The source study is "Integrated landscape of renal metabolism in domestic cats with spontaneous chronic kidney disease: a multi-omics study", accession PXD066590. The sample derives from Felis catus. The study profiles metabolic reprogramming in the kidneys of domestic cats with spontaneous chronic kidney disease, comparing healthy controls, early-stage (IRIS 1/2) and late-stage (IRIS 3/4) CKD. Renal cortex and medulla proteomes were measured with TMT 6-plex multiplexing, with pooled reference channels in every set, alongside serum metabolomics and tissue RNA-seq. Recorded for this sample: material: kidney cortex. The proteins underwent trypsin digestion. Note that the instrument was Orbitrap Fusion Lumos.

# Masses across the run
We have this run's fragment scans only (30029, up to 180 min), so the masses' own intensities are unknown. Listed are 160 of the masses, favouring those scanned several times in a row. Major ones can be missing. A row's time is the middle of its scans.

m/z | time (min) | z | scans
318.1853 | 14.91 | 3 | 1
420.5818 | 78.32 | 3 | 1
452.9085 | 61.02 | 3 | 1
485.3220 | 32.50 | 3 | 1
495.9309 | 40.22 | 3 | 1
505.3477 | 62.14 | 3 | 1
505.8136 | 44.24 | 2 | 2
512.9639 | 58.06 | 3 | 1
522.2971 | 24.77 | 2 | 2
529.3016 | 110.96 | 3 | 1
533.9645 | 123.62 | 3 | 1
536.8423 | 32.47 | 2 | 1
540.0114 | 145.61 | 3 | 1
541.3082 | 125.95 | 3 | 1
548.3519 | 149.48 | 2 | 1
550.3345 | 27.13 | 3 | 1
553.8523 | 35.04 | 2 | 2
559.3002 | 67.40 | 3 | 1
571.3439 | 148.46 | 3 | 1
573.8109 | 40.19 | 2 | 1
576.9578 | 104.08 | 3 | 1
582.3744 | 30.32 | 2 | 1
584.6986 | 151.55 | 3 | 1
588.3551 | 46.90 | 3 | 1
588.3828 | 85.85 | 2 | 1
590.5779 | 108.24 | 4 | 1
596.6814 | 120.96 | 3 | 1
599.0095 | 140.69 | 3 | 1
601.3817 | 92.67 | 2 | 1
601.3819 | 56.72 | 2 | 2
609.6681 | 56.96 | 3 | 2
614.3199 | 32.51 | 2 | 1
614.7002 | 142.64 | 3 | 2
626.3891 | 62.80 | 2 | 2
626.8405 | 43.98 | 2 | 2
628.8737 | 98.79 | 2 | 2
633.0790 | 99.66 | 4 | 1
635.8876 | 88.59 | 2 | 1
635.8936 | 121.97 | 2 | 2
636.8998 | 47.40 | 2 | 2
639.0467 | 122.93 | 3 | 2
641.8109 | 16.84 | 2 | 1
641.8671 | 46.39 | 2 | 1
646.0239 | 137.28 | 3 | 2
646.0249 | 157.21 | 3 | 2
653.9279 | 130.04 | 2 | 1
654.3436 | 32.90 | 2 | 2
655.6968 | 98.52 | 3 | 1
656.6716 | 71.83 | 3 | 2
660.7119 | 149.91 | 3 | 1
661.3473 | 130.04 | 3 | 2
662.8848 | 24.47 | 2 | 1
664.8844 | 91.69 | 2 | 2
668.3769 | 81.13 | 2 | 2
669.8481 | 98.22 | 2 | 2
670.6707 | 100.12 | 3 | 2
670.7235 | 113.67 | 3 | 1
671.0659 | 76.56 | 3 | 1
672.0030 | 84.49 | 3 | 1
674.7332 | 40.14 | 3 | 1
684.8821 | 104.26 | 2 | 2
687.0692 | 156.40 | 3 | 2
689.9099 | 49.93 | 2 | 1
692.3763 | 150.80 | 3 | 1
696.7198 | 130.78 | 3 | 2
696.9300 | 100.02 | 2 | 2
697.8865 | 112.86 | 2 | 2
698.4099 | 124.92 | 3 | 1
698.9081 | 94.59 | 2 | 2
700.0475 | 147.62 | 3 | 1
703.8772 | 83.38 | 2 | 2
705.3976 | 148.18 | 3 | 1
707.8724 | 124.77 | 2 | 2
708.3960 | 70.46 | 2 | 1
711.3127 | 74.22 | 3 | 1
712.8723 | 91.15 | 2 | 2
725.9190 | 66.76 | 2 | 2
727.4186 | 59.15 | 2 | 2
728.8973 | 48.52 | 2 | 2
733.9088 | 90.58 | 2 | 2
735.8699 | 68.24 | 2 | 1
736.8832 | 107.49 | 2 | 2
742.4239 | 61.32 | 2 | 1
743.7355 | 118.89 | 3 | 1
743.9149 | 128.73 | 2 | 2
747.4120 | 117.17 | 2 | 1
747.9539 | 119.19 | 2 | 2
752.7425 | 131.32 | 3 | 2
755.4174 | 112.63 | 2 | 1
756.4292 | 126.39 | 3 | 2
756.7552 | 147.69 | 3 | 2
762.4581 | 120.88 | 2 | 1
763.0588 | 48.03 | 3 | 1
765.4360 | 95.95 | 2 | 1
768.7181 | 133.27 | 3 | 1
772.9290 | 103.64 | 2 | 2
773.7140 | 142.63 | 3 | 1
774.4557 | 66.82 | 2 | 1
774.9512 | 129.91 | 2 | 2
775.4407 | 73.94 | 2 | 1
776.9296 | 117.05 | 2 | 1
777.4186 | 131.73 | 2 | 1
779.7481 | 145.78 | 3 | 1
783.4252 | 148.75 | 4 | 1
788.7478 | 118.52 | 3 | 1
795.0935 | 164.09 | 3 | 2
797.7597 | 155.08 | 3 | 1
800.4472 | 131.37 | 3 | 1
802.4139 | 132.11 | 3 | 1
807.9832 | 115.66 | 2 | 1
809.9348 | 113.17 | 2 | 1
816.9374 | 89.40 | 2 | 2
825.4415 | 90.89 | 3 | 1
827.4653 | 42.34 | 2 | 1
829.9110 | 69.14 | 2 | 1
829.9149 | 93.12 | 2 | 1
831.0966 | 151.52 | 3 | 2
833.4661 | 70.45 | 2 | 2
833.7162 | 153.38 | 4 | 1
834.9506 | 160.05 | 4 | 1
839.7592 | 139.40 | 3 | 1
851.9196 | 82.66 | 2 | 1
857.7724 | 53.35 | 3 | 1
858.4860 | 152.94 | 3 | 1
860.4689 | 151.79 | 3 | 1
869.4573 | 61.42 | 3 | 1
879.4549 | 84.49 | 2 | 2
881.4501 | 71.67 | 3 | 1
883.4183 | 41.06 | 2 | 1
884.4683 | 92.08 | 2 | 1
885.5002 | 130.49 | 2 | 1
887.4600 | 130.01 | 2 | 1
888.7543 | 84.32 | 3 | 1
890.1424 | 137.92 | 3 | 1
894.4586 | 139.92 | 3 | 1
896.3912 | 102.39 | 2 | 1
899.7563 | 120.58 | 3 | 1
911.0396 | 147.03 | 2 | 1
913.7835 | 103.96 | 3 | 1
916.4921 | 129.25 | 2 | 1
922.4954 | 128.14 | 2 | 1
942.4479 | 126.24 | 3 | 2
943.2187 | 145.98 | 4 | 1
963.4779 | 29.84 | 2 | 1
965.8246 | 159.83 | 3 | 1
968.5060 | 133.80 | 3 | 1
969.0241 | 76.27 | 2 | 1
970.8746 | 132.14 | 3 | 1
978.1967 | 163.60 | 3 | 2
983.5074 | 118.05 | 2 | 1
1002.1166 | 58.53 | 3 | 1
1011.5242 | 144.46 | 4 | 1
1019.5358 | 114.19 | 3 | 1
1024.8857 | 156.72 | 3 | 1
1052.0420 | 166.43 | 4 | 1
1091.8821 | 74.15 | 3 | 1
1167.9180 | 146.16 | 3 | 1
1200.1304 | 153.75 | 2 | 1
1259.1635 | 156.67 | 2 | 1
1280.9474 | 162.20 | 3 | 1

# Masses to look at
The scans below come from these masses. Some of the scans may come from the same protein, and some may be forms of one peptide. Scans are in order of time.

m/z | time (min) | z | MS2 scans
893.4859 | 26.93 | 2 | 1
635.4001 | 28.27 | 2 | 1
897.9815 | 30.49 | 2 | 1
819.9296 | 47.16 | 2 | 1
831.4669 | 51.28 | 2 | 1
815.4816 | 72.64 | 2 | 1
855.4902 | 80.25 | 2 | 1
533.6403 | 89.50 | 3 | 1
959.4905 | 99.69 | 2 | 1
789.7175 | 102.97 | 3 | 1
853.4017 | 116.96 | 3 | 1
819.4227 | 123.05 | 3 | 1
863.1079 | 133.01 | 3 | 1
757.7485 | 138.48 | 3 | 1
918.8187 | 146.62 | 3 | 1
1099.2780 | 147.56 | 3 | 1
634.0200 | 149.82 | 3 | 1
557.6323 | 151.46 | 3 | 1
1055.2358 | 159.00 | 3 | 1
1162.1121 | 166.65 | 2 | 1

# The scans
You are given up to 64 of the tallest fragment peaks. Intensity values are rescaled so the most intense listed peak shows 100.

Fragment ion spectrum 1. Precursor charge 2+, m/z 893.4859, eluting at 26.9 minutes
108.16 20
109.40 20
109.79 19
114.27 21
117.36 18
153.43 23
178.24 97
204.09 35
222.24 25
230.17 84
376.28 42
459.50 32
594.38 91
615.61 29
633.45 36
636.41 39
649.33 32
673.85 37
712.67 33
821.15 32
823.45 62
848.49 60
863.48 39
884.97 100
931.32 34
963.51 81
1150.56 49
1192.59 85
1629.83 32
Putative peptide: [+229.1629]-RLHPDDNDFAK[+229.1629]
Estimated confidence: 99%
Next best: none
Fragment matches: intact tag at 230.17, y1 at 376.28, y3 at 594.38, b3 at 636.41, y5 at 823.45, b5 at 848.49, precursor-NH3^2 at 884.97, b6 at 963.51, y8 at 1150.56, b8 at 1192.59

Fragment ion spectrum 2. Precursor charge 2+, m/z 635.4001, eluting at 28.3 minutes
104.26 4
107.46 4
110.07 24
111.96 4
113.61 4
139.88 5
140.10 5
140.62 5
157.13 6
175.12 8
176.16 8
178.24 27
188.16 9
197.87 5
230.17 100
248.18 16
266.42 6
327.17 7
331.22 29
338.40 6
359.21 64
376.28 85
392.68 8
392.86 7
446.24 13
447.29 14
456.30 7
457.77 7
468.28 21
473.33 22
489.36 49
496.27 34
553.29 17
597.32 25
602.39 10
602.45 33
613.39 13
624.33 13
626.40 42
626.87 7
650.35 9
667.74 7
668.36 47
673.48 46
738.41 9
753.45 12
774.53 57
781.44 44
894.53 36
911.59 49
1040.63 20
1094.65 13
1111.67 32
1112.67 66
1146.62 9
Putative peptide: [+229.1629]-EHTALLK[+229.1629]
Estimated confidence: 99%
Next best: none
Fragment matches: immonium H at 110.07, intact tag at 230.17, a1 at 331.22, b1 at 359.21, y1 at 376.28, y6-H2O^2 at 447.29, y6^2 at 456.30, a2 at 468.28, y2 at 489.36, b2 at 496.27, b3 at 597.32, y3 at 602.45, precursor-H2O^2 at 626.40, b4-H2O at 650.35, b4 at 668.36, y4 at 673.48, a5 at 753.45, y5 at 774.53, b5 at 781.44, b6 at 894.53, y6 at 911.59

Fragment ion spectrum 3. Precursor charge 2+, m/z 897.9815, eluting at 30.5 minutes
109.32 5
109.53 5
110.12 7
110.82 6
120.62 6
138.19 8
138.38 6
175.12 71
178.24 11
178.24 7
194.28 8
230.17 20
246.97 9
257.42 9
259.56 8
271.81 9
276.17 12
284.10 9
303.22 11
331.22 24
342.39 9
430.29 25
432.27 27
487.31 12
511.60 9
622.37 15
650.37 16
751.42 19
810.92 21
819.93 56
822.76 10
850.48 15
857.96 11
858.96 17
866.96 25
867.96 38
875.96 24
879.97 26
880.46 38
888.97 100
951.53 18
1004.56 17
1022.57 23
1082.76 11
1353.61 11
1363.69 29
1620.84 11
Putative peptide: [+229.1629]-TVGYTVTAPEDTRR
Estimated confidence: 95%
Next best: none
Fragment matches: y1 at 175.12, intact tag at 230.17, a1 at 303.22, b1 at 331.22, b2 at 430.29, y3 at 432.27, b3 at 487.31, a4 at 622.37, b4 at 650.37, b5 at 751.42, b13^2 at 810.92, b6 at 850.48, precursor-H2O^2 at 888.97, b7 at 951.53, b8-H2O at 1004.56, b8 at 1022.57, b11 at 1363.69, b13 at 1620.84

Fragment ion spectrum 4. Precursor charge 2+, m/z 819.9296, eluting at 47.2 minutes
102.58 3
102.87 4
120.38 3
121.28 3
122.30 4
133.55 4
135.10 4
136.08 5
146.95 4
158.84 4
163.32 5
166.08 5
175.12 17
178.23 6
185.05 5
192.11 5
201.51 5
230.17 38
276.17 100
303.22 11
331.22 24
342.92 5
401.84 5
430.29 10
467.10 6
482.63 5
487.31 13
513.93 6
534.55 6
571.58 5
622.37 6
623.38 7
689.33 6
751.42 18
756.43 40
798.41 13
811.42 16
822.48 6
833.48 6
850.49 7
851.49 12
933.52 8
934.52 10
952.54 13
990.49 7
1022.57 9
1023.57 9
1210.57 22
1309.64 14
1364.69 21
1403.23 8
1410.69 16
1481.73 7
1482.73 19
Relative to scan 3, the neutral mass is about 156.10 Da lighter. The peaks in common include that scan's b1, b2, b3, b5, b6, b8 and y1. Shifted by that mass: scan 3's y3 to 276.17 (y2 here).
Putative peptide: [+229.1629]-TVGYTVTAPEDTR
Estimated confidence: 99%
Next best: none
Fragment matches: immonium Y at 136.08, y1 at 175.12, intact tag at 230.17, y2 at 276.17, a1 at 303.22, b1 at 331.22, b2 at 430.29, b3 at 487.31, b5 at 751.42, b6 at 850.49, b7-H2O at 933.52, b8 at 1022.57, b8 M+1 at 1023.57

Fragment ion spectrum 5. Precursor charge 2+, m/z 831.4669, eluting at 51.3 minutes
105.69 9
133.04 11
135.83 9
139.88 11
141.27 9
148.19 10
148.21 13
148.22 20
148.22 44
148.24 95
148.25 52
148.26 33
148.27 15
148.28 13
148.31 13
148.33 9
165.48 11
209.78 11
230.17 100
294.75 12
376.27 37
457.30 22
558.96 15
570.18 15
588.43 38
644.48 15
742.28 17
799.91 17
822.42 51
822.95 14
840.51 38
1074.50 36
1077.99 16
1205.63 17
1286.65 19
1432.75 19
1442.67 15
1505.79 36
Putative peptide: [+229.1629]-LNYSDHDVIK[+229.1629]
Estimated confidence: 90%
Next best: none
Fragment matches: intact tag at 230.17, y1 at 376.27, b2 at 457.30, y3 at 588.43, b5 at 822.42, precursor-NH3^2 at 822.95, y5 at 840.51, b7 at 1074.50, y8 at 1205.63, b9 at 1286.65

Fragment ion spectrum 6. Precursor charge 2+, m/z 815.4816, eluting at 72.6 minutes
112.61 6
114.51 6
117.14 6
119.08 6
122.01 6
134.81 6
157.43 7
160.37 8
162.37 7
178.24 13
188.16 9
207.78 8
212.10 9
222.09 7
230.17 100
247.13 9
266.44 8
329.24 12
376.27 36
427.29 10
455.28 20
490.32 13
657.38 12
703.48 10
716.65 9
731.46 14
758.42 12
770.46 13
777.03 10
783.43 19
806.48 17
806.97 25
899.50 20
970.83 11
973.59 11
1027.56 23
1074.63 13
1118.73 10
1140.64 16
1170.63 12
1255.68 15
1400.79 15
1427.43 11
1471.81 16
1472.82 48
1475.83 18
Putative peptide: [+229.1629]-PQTTLEQLNK[+229.1629]
Estimated confidence: 99%
Next best: none
Fragment matches: intact tag at 230.17, y1 at 376.27, a2 at 427.29, b2 at 455.28, y2 at 490.32, b4 at 657.38, y4 at 731.46, b5 at 770.46, precursor-H2O^2 at 806.48, precursor-NH3^2 at 806.97, b6 at 899.50, y6 at 973.59, b7 at 1027.56, y7 at 1074.63, b8 at 1140.64

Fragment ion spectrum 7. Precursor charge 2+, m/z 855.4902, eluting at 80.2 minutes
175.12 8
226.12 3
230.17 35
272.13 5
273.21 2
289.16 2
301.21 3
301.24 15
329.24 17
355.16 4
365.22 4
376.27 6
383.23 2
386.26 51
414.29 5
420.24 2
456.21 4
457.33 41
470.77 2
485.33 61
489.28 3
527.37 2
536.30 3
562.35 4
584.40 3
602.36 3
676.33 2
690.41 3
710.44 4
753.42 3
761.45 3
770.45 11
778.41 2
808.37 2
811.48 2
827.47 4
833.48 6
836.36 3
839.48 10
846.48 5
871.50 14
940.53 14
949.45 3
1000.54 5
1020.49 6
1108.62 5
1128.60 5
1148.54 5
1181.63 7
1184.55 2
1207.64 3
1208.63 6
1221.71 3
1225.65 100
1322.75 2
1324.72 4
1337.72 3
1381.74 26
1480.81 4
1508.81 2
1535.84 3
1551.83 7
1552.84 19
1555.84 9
Putative peptide: [+229.1629]-VGVPQETPALTVNR
Estimated confidence: 99%
Next best: none
Fragment matches: y1 at 175.12, internal PQ at 226.12, intact tag at 230.17, y2-NH3 at 272.13, y2 at 289.16, a1 at 301.24, b1 at 329.24, internal PQE at 355.16, internal TPAL at 383.23, b2 at 386.26, internal PQET at 456.21, a3 at 457.33, b3 at 485.33, y4 at 489.28, y5 at 602.36, b5 at 710.44, y7-NH3 at 753.42, y7 at 770.45, a6 at 811.48, b6 at 839.48, precursor-H2O^2 at 846.48, y8 at 871.50, b7 at 940.53, y9 at 1000.54, b9 at 1108.62, y10 at 1128.60, y11-H2O at 1207.64, y11-NH3 at 1208.63, b10 at 1221.71, y11 at 1225.65, b11 at 1322.75, y12 at 1324.72, y13 at 1381.74

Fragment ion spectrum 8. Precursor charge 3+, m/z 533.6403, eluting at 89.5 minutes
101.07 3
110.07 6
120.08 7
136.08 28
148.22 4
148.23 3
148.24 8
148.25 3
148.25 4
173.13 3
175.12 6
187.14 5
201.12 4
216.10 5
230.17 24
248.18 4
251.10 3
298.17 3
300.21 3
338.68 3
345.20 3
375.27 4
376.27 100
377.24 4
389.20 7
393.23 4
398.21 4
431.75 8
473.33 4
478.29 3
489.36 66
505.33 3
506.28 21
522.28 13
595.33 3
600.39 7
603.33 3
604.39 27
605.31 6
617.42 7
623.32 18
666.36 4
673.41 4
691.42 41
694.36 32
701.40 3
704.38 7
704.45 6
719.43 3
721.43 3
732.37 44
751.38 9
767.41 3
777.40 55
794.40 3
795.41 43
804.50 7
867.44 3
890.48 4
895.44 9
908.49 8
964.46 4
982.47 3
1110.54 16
Putative peptide: [+229.1629]-YETATLSDIK[+229.1629]
Estimated confidence: 99%
Next best: none
Fragment matches: immonium Y at 136.08, internal LS-CO at 173.13, internal LS at 201.12, intact tag at 230.17, y1 at 376.27, b1 at 393.23, y2 at 489.36, b2 at 522.28, a3 at 595.33, y3 at 604.39, b3-H2O at 605.31, b3 at 623.32, a4 at 666.36, y4-H2O at 673.41, y4 at 691.42, b4 at 694.36, a5 at 767.41, b5-H2O at 777.40, b5 at 795.41, y5 at 804.50, b6-H2O at 890.48, b6 at 908.49, b8 at 1110.54

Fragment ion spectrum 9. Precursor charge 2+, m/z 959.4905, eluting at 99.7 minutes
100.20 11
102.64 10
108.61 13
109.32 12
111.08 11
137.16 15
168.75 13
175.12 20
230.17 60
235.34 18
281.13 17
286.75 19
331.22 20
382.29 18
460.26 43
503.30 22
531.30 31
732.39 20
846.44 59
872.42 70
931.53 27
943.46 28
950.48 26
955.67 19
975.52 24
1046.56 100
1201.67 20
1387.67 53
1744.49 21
Putative peptide: [+229.1629]-TEAPEDAPGIQELYR
Estimated confidence: 90%
Next best: none
Fragment matches: y1 at 175.12, intact tag at 230.17, b1 at 331.22, b2 at 460.26, a3 at 503.30, b3 at 531.30, b6 at 872.42, b7 at 943.46, precursor-H2O^2 at 950.48, y8 at 975.52, y9 at 1046.56, y12 at 1387.67

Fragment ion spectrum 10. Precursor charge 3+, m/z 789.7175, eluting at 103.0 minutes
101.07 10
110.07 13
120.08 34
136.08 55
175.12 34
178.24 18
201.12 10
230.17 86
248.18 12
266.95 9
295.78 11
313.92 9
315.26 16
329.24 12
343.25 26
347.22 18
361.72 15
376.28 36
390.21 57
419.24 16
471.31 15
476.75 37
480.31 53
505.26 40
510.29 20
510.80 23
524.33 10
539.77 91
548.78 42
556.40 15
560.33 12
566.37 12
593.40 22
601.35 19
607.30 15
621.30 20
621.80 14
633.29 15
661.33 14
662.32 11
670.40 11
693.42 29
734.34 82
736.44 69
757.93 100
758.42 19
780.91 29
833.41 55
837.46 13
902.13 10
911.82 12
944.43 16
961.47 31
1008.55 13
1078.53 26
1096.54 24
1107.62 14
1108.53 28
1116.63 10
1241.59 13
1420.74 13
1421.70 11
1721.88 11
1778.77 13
Putative peptide: [+229.1629]-IHIEDDGSYFQVTQDGGTR
Estimated confidence: 99%
Next best: none
Fragment matches: immonium Q at 101.07, immonium H at 110.07, immonium F at 120.08, immonium Y at 136.08, y1 at 175.12, internal VT at 201.12, intact tag at 230.17, a1 at 315.26, b1 at 343.25, b4^2 at 361.72, y4 at 390.21, b5^2 at 419.24, b6^2 at 476.75, b2 at 480.31, b7^2 at 505.26, b8-H2O^2 at 539.77, b8^2 at 548.78, b3 at 593.40, b9-H2O^2 at 621.30, y6 at 633.29, y7 at 734.34, y8 at 833.41, b5 at 837.46, y9 at 961.47, b8-H2O at 1078.53, b8 at 1096.54, y10 at 1108.53, b9-H2O at 1241.59

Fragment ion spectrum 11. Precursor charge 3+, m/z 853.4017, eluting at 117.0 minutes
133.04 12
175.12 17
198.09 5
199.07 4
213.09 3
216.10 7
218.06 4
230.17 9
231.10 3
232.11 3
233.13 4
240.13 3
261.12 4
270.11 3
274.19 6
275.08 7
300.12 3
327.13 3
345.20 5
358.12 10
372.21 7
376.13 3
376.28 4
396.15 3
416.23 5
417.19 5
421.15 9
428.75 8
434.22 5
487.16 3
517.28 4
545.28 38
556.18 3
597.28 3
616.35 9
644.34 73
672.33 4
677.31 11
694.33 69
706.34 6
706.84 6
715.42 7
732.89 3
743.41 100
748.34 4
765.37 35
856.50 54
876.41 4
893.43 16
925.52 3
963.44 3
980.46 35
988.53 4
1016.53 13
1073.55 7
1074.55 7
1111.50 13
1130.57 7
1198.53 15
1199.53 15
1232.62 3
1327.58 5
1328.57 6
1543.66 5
Putative peptide: [+229.1629]-DAEVVLC[+57.0215]GGTESMSQAPYC[+57.0215]VR
Estimated confidence: 99%
Next best: none
Fragment matches: immonium C(cam) at 133.04, y1 at 175.12, internal SQ-H2O at 198.09, internal TE-H2O at 213.09, internal SQ at 216.10, internal C[+57.0215]G at 218.06, intact tag at 230.17, internal TE at 231.10, internal PY-CO at 233.13, internal PY at 261.12, y2 at 274.19, internal C[+57.0215]GG at 275.08, b1 at 345.20, internal C[+57.0215]GGT at 376.13, b2 at 416.23, y3-NH3 at 417.19, internal PYC[+57.0215] at 421.15, y3 at 434.22, a3 at 517.28, b3 at 545.28, y4 at 597.28, a4 at 616.35, b4 at 644.34, y5-NH3 at 677.31, y5 at 694.33, a5 at 715.42, b5 at 743.41, y6-NH3 at 748.34, y6 at 765.37, b6 at 856.50, y7-NH3 at 876.41, y7 at 893.43, y8-NH3 at 963.44, y8 at 980.46, a7 at 988.53, b7 at 1016.53, b8 at 1073.55, b8 M+1 at 1074.55, y9 at 1111.50, b9 at 1130.57, y10 at 1198.53, y10 M+1 at 1199.53, y11 at 1327.58, y11 M+1 at 1328.57

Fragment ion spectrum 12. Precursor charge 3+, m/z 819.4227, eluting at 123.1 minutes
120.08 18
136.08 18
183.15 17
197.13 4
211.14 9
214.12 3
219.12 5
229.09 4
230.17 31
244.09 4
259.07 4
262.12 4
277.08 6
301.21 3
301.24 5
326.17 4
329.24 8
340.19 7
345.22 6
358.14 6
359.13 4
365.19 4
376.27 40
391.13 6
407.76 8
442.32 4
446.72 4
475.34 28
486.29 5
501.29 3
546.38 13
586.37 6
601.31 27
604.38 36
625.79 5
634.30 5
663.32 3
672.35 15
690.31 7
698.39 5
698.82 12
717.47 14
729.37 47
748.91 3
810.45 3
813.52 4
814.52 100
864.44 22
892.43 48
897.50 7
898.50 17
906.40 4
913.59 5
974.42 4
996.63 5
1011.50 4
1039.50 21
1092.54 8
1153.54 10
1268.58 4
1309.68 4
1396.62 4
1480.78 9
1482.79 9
Putative peptide: [+229.1629]-AANDAGYFNNEM[+15.9949]VPIEVK[+229.1629]
Estimated confidence: 99%
Next best: none
Fragment matches: immonium F at 120.08, immonium Y at 136.08, internal PI-CO at 183.15, internal VP at 197.13, internal PI at 211.14, internal NN at 229.09, intact tag at 230.17, internal NE at 244.09, internal EM[+15.9949]-H2O at 259.07, internal FN at 262.12, internal EM[+15.9949] at 277.08, b1 at 301.21, internal PIE at 340.19, internal NNE at 358.14, y1 at 376.27, internal NEM[+15.9949] at 391.13, y5^2 at 407.76, y2 at 475.34, b3 at 486.29, y3-H2O at 586.37, b4 at 601.31, y3 at 604.38, b5 at 672.35, y4 at 717.47, b6 at 729.37, y5 at 814.52, y12^2 at 864.44, b7 at 892.43, y6 at 913.59, y7-CH4SO at 996.63, b8 at 1039.50, b9 at 1153.54, b11 at 1396.62

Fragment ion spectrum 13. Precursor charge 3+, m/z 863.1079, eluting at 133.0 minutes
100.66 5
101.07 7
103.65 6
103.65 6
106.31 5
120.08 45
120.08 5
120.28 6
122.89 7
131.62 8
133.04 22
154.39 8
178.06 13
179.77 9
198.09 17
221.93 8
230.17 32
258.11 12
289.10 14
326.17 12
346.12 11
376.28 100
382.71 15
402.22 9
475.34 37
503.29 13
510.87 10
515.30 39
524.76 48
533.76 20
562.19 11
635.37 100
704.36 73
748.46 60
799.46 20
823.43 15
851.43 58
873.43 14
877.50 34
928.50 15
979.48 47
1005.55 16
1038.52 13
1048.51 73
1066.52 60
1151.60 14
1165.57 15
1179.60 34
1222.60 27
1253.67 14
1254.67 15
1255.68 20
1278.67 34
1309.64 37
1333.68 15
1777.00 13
Putative peptide: [+229.1629]-LC[+57.0215]GSGFQSIVSGC[+57.0215]QEIC[+57.0215]VK[+229.1629]
Estimated confidence: 99%
Next best: none
Fragment matches: immonium Q at 101.07, immonium F at 120.08, immonium C(cam) at 133.04, intact tag at 230.17, internal QE at 258.11, internal C[+57.0215]Q at 289.10, internal GC[+57.0215]Q at 346.12, y1 at 376.28, y2 at 475.34, b2 at 503.29, y3 at 635.37, b5 at 704.36, y4 at 748.46, a6 at 823.43, b6 at 851.43, y5 at 877.50, b7 at 979.48, y6 at 1005.55, a8 at 1038.52, b8-H2O at 1048.51, b8 at 1066.52, a9 at 1151.60, b9 at 1179.60, y8 at 1222.60, b10 at 1278.67, y9 at 1309.64
Probably mixed in: [+229.1629]-GEVPC[+57.0215]TVTTASPLDEPTLAELR, charge 3, m/z 862.45; its peaks: b3 at 515.30, y7 at 799.46, b6 at 873.43, y8 at 928.50, y11 at 1253.67

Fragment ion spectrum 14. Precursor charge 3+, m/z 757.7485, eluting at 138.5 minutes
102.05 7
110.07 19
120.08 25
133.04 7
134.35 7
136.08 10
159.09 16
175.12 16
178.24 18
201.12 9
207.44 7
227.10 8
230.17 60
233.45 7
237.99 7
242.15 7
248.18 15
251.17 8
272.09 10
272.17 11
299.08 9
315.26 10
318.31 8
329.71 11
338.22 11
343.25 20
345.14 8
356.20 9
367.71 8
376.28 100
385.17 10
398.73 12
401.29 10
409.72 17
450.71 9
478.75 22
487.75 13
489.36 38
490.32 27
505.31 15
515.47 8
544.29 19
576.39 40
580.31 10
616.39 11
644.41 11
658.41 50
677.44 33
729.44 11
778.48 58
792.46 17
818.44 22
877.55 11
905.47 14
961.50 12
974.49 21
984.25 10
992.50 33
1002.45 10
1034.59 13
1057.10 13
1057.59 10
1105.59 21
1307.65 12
Putative peptide: [+229.1629]-IFPAC[+57.0215]SSLSDSVTTSLK[+229.1629]
Estimated confidence: 99%
Next best: none
Fragment matches: immonium F at 120.08, immonium C(cam) at 133.04, internal SL at 201.12, intact tag at 230.17, a1 at 315.26, b1 at 343.25, y1 at 376.28, y2 at 489.36, b2 at 490.32, y3 at 576.39, b4 at 658.41, y4 at 677.44, y5 at 778.48, b5 at 818.44, y6 at 877.55, b6 at 905.47, b7-H2O at 974.49, b7 at 992.50, b8 at 1105.59, b10 at 1307.65

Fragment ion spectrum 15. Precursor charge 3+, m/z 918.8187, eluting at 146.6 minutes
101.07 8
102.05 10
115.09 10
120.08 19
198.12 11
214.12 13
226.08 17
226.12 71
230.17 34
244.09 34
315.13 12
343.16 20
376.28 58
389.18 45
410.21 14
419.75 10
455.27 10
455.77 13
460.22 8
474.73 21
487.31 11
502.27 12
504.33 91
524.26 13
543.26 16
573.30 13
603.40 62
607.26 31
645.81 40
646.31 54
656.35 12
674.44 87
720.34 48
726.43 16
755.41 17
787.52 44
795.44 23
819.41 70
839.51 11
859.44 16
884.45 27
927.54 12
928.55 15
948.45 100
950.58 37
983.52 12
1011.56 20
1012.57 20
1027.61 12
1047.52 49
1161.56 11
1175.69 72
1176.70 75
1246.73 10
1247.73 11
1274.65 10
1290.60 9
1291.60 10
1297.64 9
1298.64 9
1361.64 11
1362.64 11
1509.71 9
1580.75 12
Putative peptide: [+229.1629]-DM[+15.9949]DLVEVNEAFAPQYLAVQK[+229.1629]
Estimated confidence: 99%
Next best: none
Fragment matches: immonium Q at 101.07, immonium E at 102.05, immonium F at 120.08, internal PQ-CO at 198.12, internal VN at 214.12, internal NE-H2O at 226.08, internal PQ at 226.12, intact tag at 230.17, internal NE at 244.09, internal NEA at 315.13, internal EVN at 343.16, y1 at 376.28, internal PQY at 389.18, internal APQY at 460.22, y2-NH3 at 487.31, internal PQYL at 502.27, y2 at 504.33, b3-CH4SO at 543.26, internal PQYLA at 573.30, y3 at 603.40, b3 at 607.26, b4-CH4SO at 656.35, y4 at 674.44, b4 at 720.34, b5-CH4SO at 755.41, y5 at 787.52, b5 at 819.41, b6-CH4SO at 884.45, b6 at 948.45, y6 at 950.58, b7-CH4SO at 983.52, b7 at 1047.52, b8 at 1161.56, y8 at 1175.69, y8 M+1 at 1176.70, y9 at 1246.73, y9 M+1 at 1247.73, b9 at 1290.60, b9 M+1 at 1291.60, b10-CH4SO at 1297.64, b10-CH4SO M+1 at 1298.64, b10 at 1361.64, b10 M+1 at 1362.64

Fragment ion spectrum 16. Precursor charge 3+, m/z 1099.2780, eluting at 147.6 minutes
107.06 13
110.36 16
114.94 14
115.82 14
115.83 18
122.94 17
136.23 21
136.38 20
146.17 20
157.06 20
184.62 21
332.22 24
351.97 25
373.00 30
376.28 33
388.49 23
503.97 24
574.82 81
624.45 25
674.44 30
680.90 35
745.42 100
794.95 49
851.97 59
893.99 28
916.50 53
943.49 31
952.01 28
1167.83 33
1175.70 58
Relative to scan 15, the neutral mass is about 541.38 Da heavier. Recurring here: scan 15's y1, y4 and y8.
Putative peptide: [+229.1629]-SLK[+229.1629]DMDLVEVNEAFAPQYLAVQK[+229.1629]
Estimated confidence: 90%
Next best: none
Fragment matches: y1 at 376.28, b6^2 at 574.82, y4 at 674.44, b8^2 at 680.90, b9^2 at 745.42, b10^2 at 794.95, b11^2 at 851.97, b12^2 at 916.50, b13-NH3^2 at 943.49, b13^2 at 952.01, y8 at 1175.70

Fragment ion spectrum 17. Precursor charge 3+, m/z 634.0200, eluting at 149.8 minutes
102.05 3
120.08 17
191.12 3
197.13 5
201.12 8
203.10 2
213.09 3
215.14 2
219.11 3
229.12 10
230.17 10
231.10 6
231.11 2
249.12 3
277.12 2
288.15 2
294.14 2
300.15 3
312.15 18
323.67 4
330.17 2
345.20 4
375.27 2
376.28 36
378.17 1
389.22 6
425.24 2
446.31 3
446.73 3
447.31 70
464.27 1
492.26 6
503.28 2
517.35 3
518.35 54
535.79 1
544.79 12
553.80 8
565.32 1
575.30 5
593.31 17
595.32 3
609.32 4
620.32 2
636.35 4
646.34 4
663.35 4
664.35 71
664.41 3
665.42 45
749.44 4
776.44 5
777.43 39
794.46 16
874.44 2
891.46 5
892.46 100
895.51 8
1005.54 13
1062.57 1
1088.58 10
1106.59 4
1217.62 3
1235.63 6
Putative peptide: [+229.1629]-DFTAIDLTEFAAK[+229.1629]
Estimated confidence: 99%
Next best: none
Fragment matches: immonium E at 102.05, immonium F at 120.08, internal FA-CO at 191.12, internal LT-H2O at 197.13, internal ID-CO at 201.12, internal TE-CO at 203.10, internal TE-H2O at 213.09, internal LT at 215.14, internal FA at 219.11, internal ID at 229.12, intact tag at 230.17, internal TE at 231.10, internal FT-H2O at 231.11, internal FT at 249.12, internal EF at 277.12, internal AID at 300.15, internal DLT-H2O at 312.15, internal DLT at 330.17, b1 at 345.20, y1 at 376.28, internal TEF at 378.17, y5-NH3^2 at 389.22, y2 at 447.31, a2 at 464.27, b2 at 492.26, y3 at 518.35, y8-NH3^2 at 553.80, a3 at 565.32, b3-H2O at 575.30, b3 at 593.31, a4 at 636.35, b4-H2O at 646.34, b4 at 664.35, y4 at 665.42, a5 at 749.44, y5-H2O at 776.44, b5 at 777.43, y5 at 794.46, b6-H2O at 874.44, b6 at 892.46, y6 at 895.51, b7 at 1005.54, b8-H2O at 1088.58, b8 at 1106.59, b9-H2O at 1217.62, b9 at 1235.63

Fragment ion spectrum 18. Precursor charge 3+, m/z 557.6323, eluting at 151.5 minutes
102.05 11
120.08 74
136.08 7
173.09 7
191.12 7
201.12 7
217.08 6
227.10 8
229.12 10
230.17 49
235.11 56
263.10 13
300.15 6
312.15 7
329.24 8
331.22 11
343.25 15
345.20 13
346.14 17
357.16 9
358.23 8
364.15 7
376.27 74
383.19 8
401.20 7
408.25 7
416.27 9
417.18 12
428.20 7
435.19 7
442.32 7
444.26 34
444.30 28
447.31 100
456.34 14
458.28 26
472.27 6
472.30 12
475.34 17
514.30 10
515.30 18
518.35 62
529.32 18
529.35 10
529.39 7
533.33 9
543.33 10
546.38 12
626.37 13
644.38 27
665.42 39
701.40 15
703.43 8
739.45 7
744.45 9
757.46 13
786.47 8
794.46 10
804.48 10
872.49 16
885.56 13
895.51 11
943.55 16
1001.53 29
Compared with scan 17, this peptide measures about 229.16 Da lighter. The peaks in common include scan 17's y1, y2, y3, y4, y5 and y6. Moved by the same mass: that scan's b2 to 263.10, b3 to 364.15, b4 to 435.19.
Putative peptide: DFTAIDLTEFAAK[+229.1629]
Estimated confidence: 99%
Next best: none
Fragment matches: immonium E at 102.05, immonium F at 120.08, internal TA at 173.09, internal ID-CO at 201.12, internal ID at 229.12, intact tag at 230.17, a2 at 235.11, b2 at 263.10, internal AID at 300.15, b3-H2O at 346.14, b3 at 364.15, y1 at 376.27, internal TAID at 401.20, b4-H2O at 417.18, b4 at 435.19, y2 at 447.31, y3 at 518.35, y4 at 665.42, y5 at 794.46, y6 at 895.51

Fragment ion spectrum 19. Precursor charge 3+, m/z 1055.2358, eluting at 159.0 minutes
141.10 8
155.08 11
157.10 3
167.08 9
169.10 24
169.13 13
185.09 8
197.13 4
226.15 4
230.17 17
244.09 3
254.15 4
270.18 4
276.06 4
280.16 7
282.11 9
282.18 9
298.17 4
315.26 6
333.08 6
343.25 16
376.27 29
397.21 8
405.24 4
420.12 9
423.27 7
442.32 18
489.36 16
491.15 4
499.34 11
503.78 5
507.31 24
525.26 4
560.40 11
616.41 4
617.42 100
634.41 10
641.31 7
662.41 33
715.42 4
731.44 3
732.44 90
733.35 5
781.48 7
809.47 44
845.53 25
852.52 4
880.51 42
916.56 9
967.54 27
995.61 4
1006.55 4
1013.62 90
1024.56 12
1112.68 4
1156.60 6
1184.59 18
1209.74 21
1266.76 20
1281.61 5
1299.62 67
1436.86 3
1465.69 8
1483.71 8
Putative peptide: [+229.1629]-IVGYFASGC[+57.0215]DPSIMGIGPVPAIN[+0.9840]GALK[+229.1629]
Estimated confidence: 99%
Next best: none
Fragment matches: internal PA-CO at 141.10, internal GP at 155.08, internal VG at 157.10, internal PS-H2O at 167.08, internal PA at 169.10, internal PV-CO at 169.13, internal PS at 185.09, internal PV at 197.13, intact tag at 230.17, internal N[+0.9840]GA at 244.09, internal GPV at 254.15, internal C[+57.0215]D at 276.06, internal PSI-H2O at 280.16, internal PAI at 282.18, internal PSI at 298.17, a1 at 315.26, internal GC[+57.0215]D at 333.08, b1 at 343.25, y1 at 376.27, internal PAIN[+0.9840] at 397.21, internal SGC[+57.0215]D at 420.12, y6^2 at 423.27, b2 at 442.32, y2 at 489.36, b3 at 499.34, y8^2 at 507.31, internal PAIN[+0.9840]GA at 525.26, y3 at 560.40, y4 at 617.42, a4 at 634.41, b4 at 662.41, y5-NH3 at 715.42, y5 at 732.44, a5 at 781.48, b5 at 809.47, y6 at 845.53, a6 at 852.52, b6 at 880.51, y7 at 916.56, b7 at 967.54, b8-H2O at 1006.55, y8 at 1013.62, b8 at 1024.56, y9 at 1112.68, a9 at 1156.60, b9 at 1184.59, y10 at 1209.74, y11 at 1266.76, b10-H2O at 1281.61, b10 at 1299.62, y13 at 1436.86, b12-H2O at 1465.69, b12 at 1483.71

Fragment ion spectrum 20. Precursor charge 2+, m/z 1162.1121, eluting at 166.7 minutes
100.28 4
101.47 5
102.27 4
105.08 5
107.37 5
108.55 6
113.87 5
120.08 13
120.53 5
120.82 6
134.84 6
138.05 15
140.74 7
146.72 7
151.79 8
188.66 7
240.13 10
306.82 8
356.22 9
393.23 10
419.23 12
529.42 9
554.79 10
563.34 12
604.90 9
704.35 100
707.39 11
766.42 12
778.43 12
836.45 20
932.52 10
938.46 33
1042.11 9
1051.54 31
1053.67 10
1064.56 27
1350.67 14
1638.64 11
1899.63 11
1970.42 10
Putative peptide: [+229.1629]-YAVGSAC[+57.0215]IGGGQGIAVIIESTA
Estimated confidence: 90%
Next best: none
Fragment matches: internal IIE at 356.22, b1 at 393.23, b3 at 563.34, b5 at 707.39, b6 at 778.43, b7 at 938.46, b8 at 1051.54, b12 at 1350.67

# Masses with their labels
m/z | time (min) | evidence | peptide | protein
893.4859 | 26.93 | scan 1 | [+229.1629]-RLHPDDNDFAK[+229.1629] | Lipocalin/cytosolic fatty-acid binding domain-containing protein (A0ABI7VUI2)
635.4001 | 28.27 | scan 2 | [+229.1629]-EHTALLK[+229.1629] | Large ribosomal subunit protein eL33 (A0ABI8ALQ7)
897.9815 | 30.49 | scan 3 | [+229.1629]-TVGYTVTAPEDTRR | PMM2
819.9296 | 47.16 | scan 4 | [+229.1629]-TVGYTVTAPEDTR | PMM2
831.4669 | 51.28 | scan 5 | [+229.1629]-LNYSDHDVIK[+229.1629] | AP2M1
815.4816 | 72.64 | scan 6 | [+229.1629]-PQTTLEQLNK[+229.1629] | ACAA2
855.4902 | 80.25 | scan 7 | [+229.1629]-VGVPQETPALTVNR | ACAA2
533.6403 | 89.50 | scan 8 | [+229.1629]-YETATLSDIK[+229.1629] | ACTN4
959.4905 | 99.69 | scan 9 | [+229.1629]-TEAPEDAPGIQELYR | CIAO3
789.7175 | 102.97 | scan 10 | [+229.1629]-IHIEDDGSYFQVTQDGGTR | CIAO3
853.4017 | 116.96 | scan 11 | [+229.1629]-DAEVVLC[+57.0215]GGTESMSQAPYC[+57.0215]VR | ACAA2
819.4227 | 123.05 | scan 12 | [+229.1629]-AANDAGYFNNEM[+15.9949]VPIEVK[+229.1629] | ACAA2
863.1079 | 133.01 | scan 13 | [+229.1629]-LC[+57.0215]GSGFQSIVSGC[+57.0215]QEIC[+57.0215]VK[+229.1629] | ACAA2
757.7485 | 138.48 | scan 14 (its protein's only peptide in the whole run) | [+229.1629]-IFPAC[+57.0215]SSLSDSVTTSLK[+229.1629] | FPGT (rests on one peptide)
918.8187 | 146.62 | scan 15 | [+229.1629]-DM[+15.9949]DLVEVNEAFAPQYLAVQK[+229.1629] | ACAA2
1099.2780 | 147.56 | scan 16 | [+229.1629]-SLK[+229.1629]DMDLVEVNEAFAPQYLAVQK[+229.1629] | ACAA2
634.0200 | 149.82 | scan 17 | [+229.1629]-DFTAIDLTEFAAK[+229.1629] | ACAA2
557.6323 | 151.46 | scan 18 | DFTAIDLTEFAAK[+229.1629] | ACAA2
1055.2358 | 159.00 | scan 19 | [+229.1629]-IVGYFASGC[+57.0215]DPSIMGIGPVPAIN[+0.9840]GALK[+229.1629] | ACAA2
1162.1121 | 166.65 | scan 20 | [+229.1629]-YAVGSAC[+57.0215]IGGGQGIAVIIESTA | ACAA2

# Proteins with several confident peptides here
- Scans 3 and 4: 2 peptides of Phosphomannomutase (PMM2, A0ABI7WP65). These scans cover residues 226-239 of its 246 residues.
- Scans 6, 7, 11, 12, 13, 15, 16, 17, 18, 19 and 20: 10 peptides of Acetyl-CoA acyltransferase 2 (ACAA2, A0ABI7Y556). These scans cover residues 26-38, 77-130, 192-209, 225-234, 279-305, 310-332 and 376-397 of its 397 residues.
- Scans 9 and 10: 2 peptides of Iron hydrogenase small subunit domain-containing protein (CIAO3, A0ABI7WK47). These scans cover residues 41-59 and 474-488 of its 521 residues.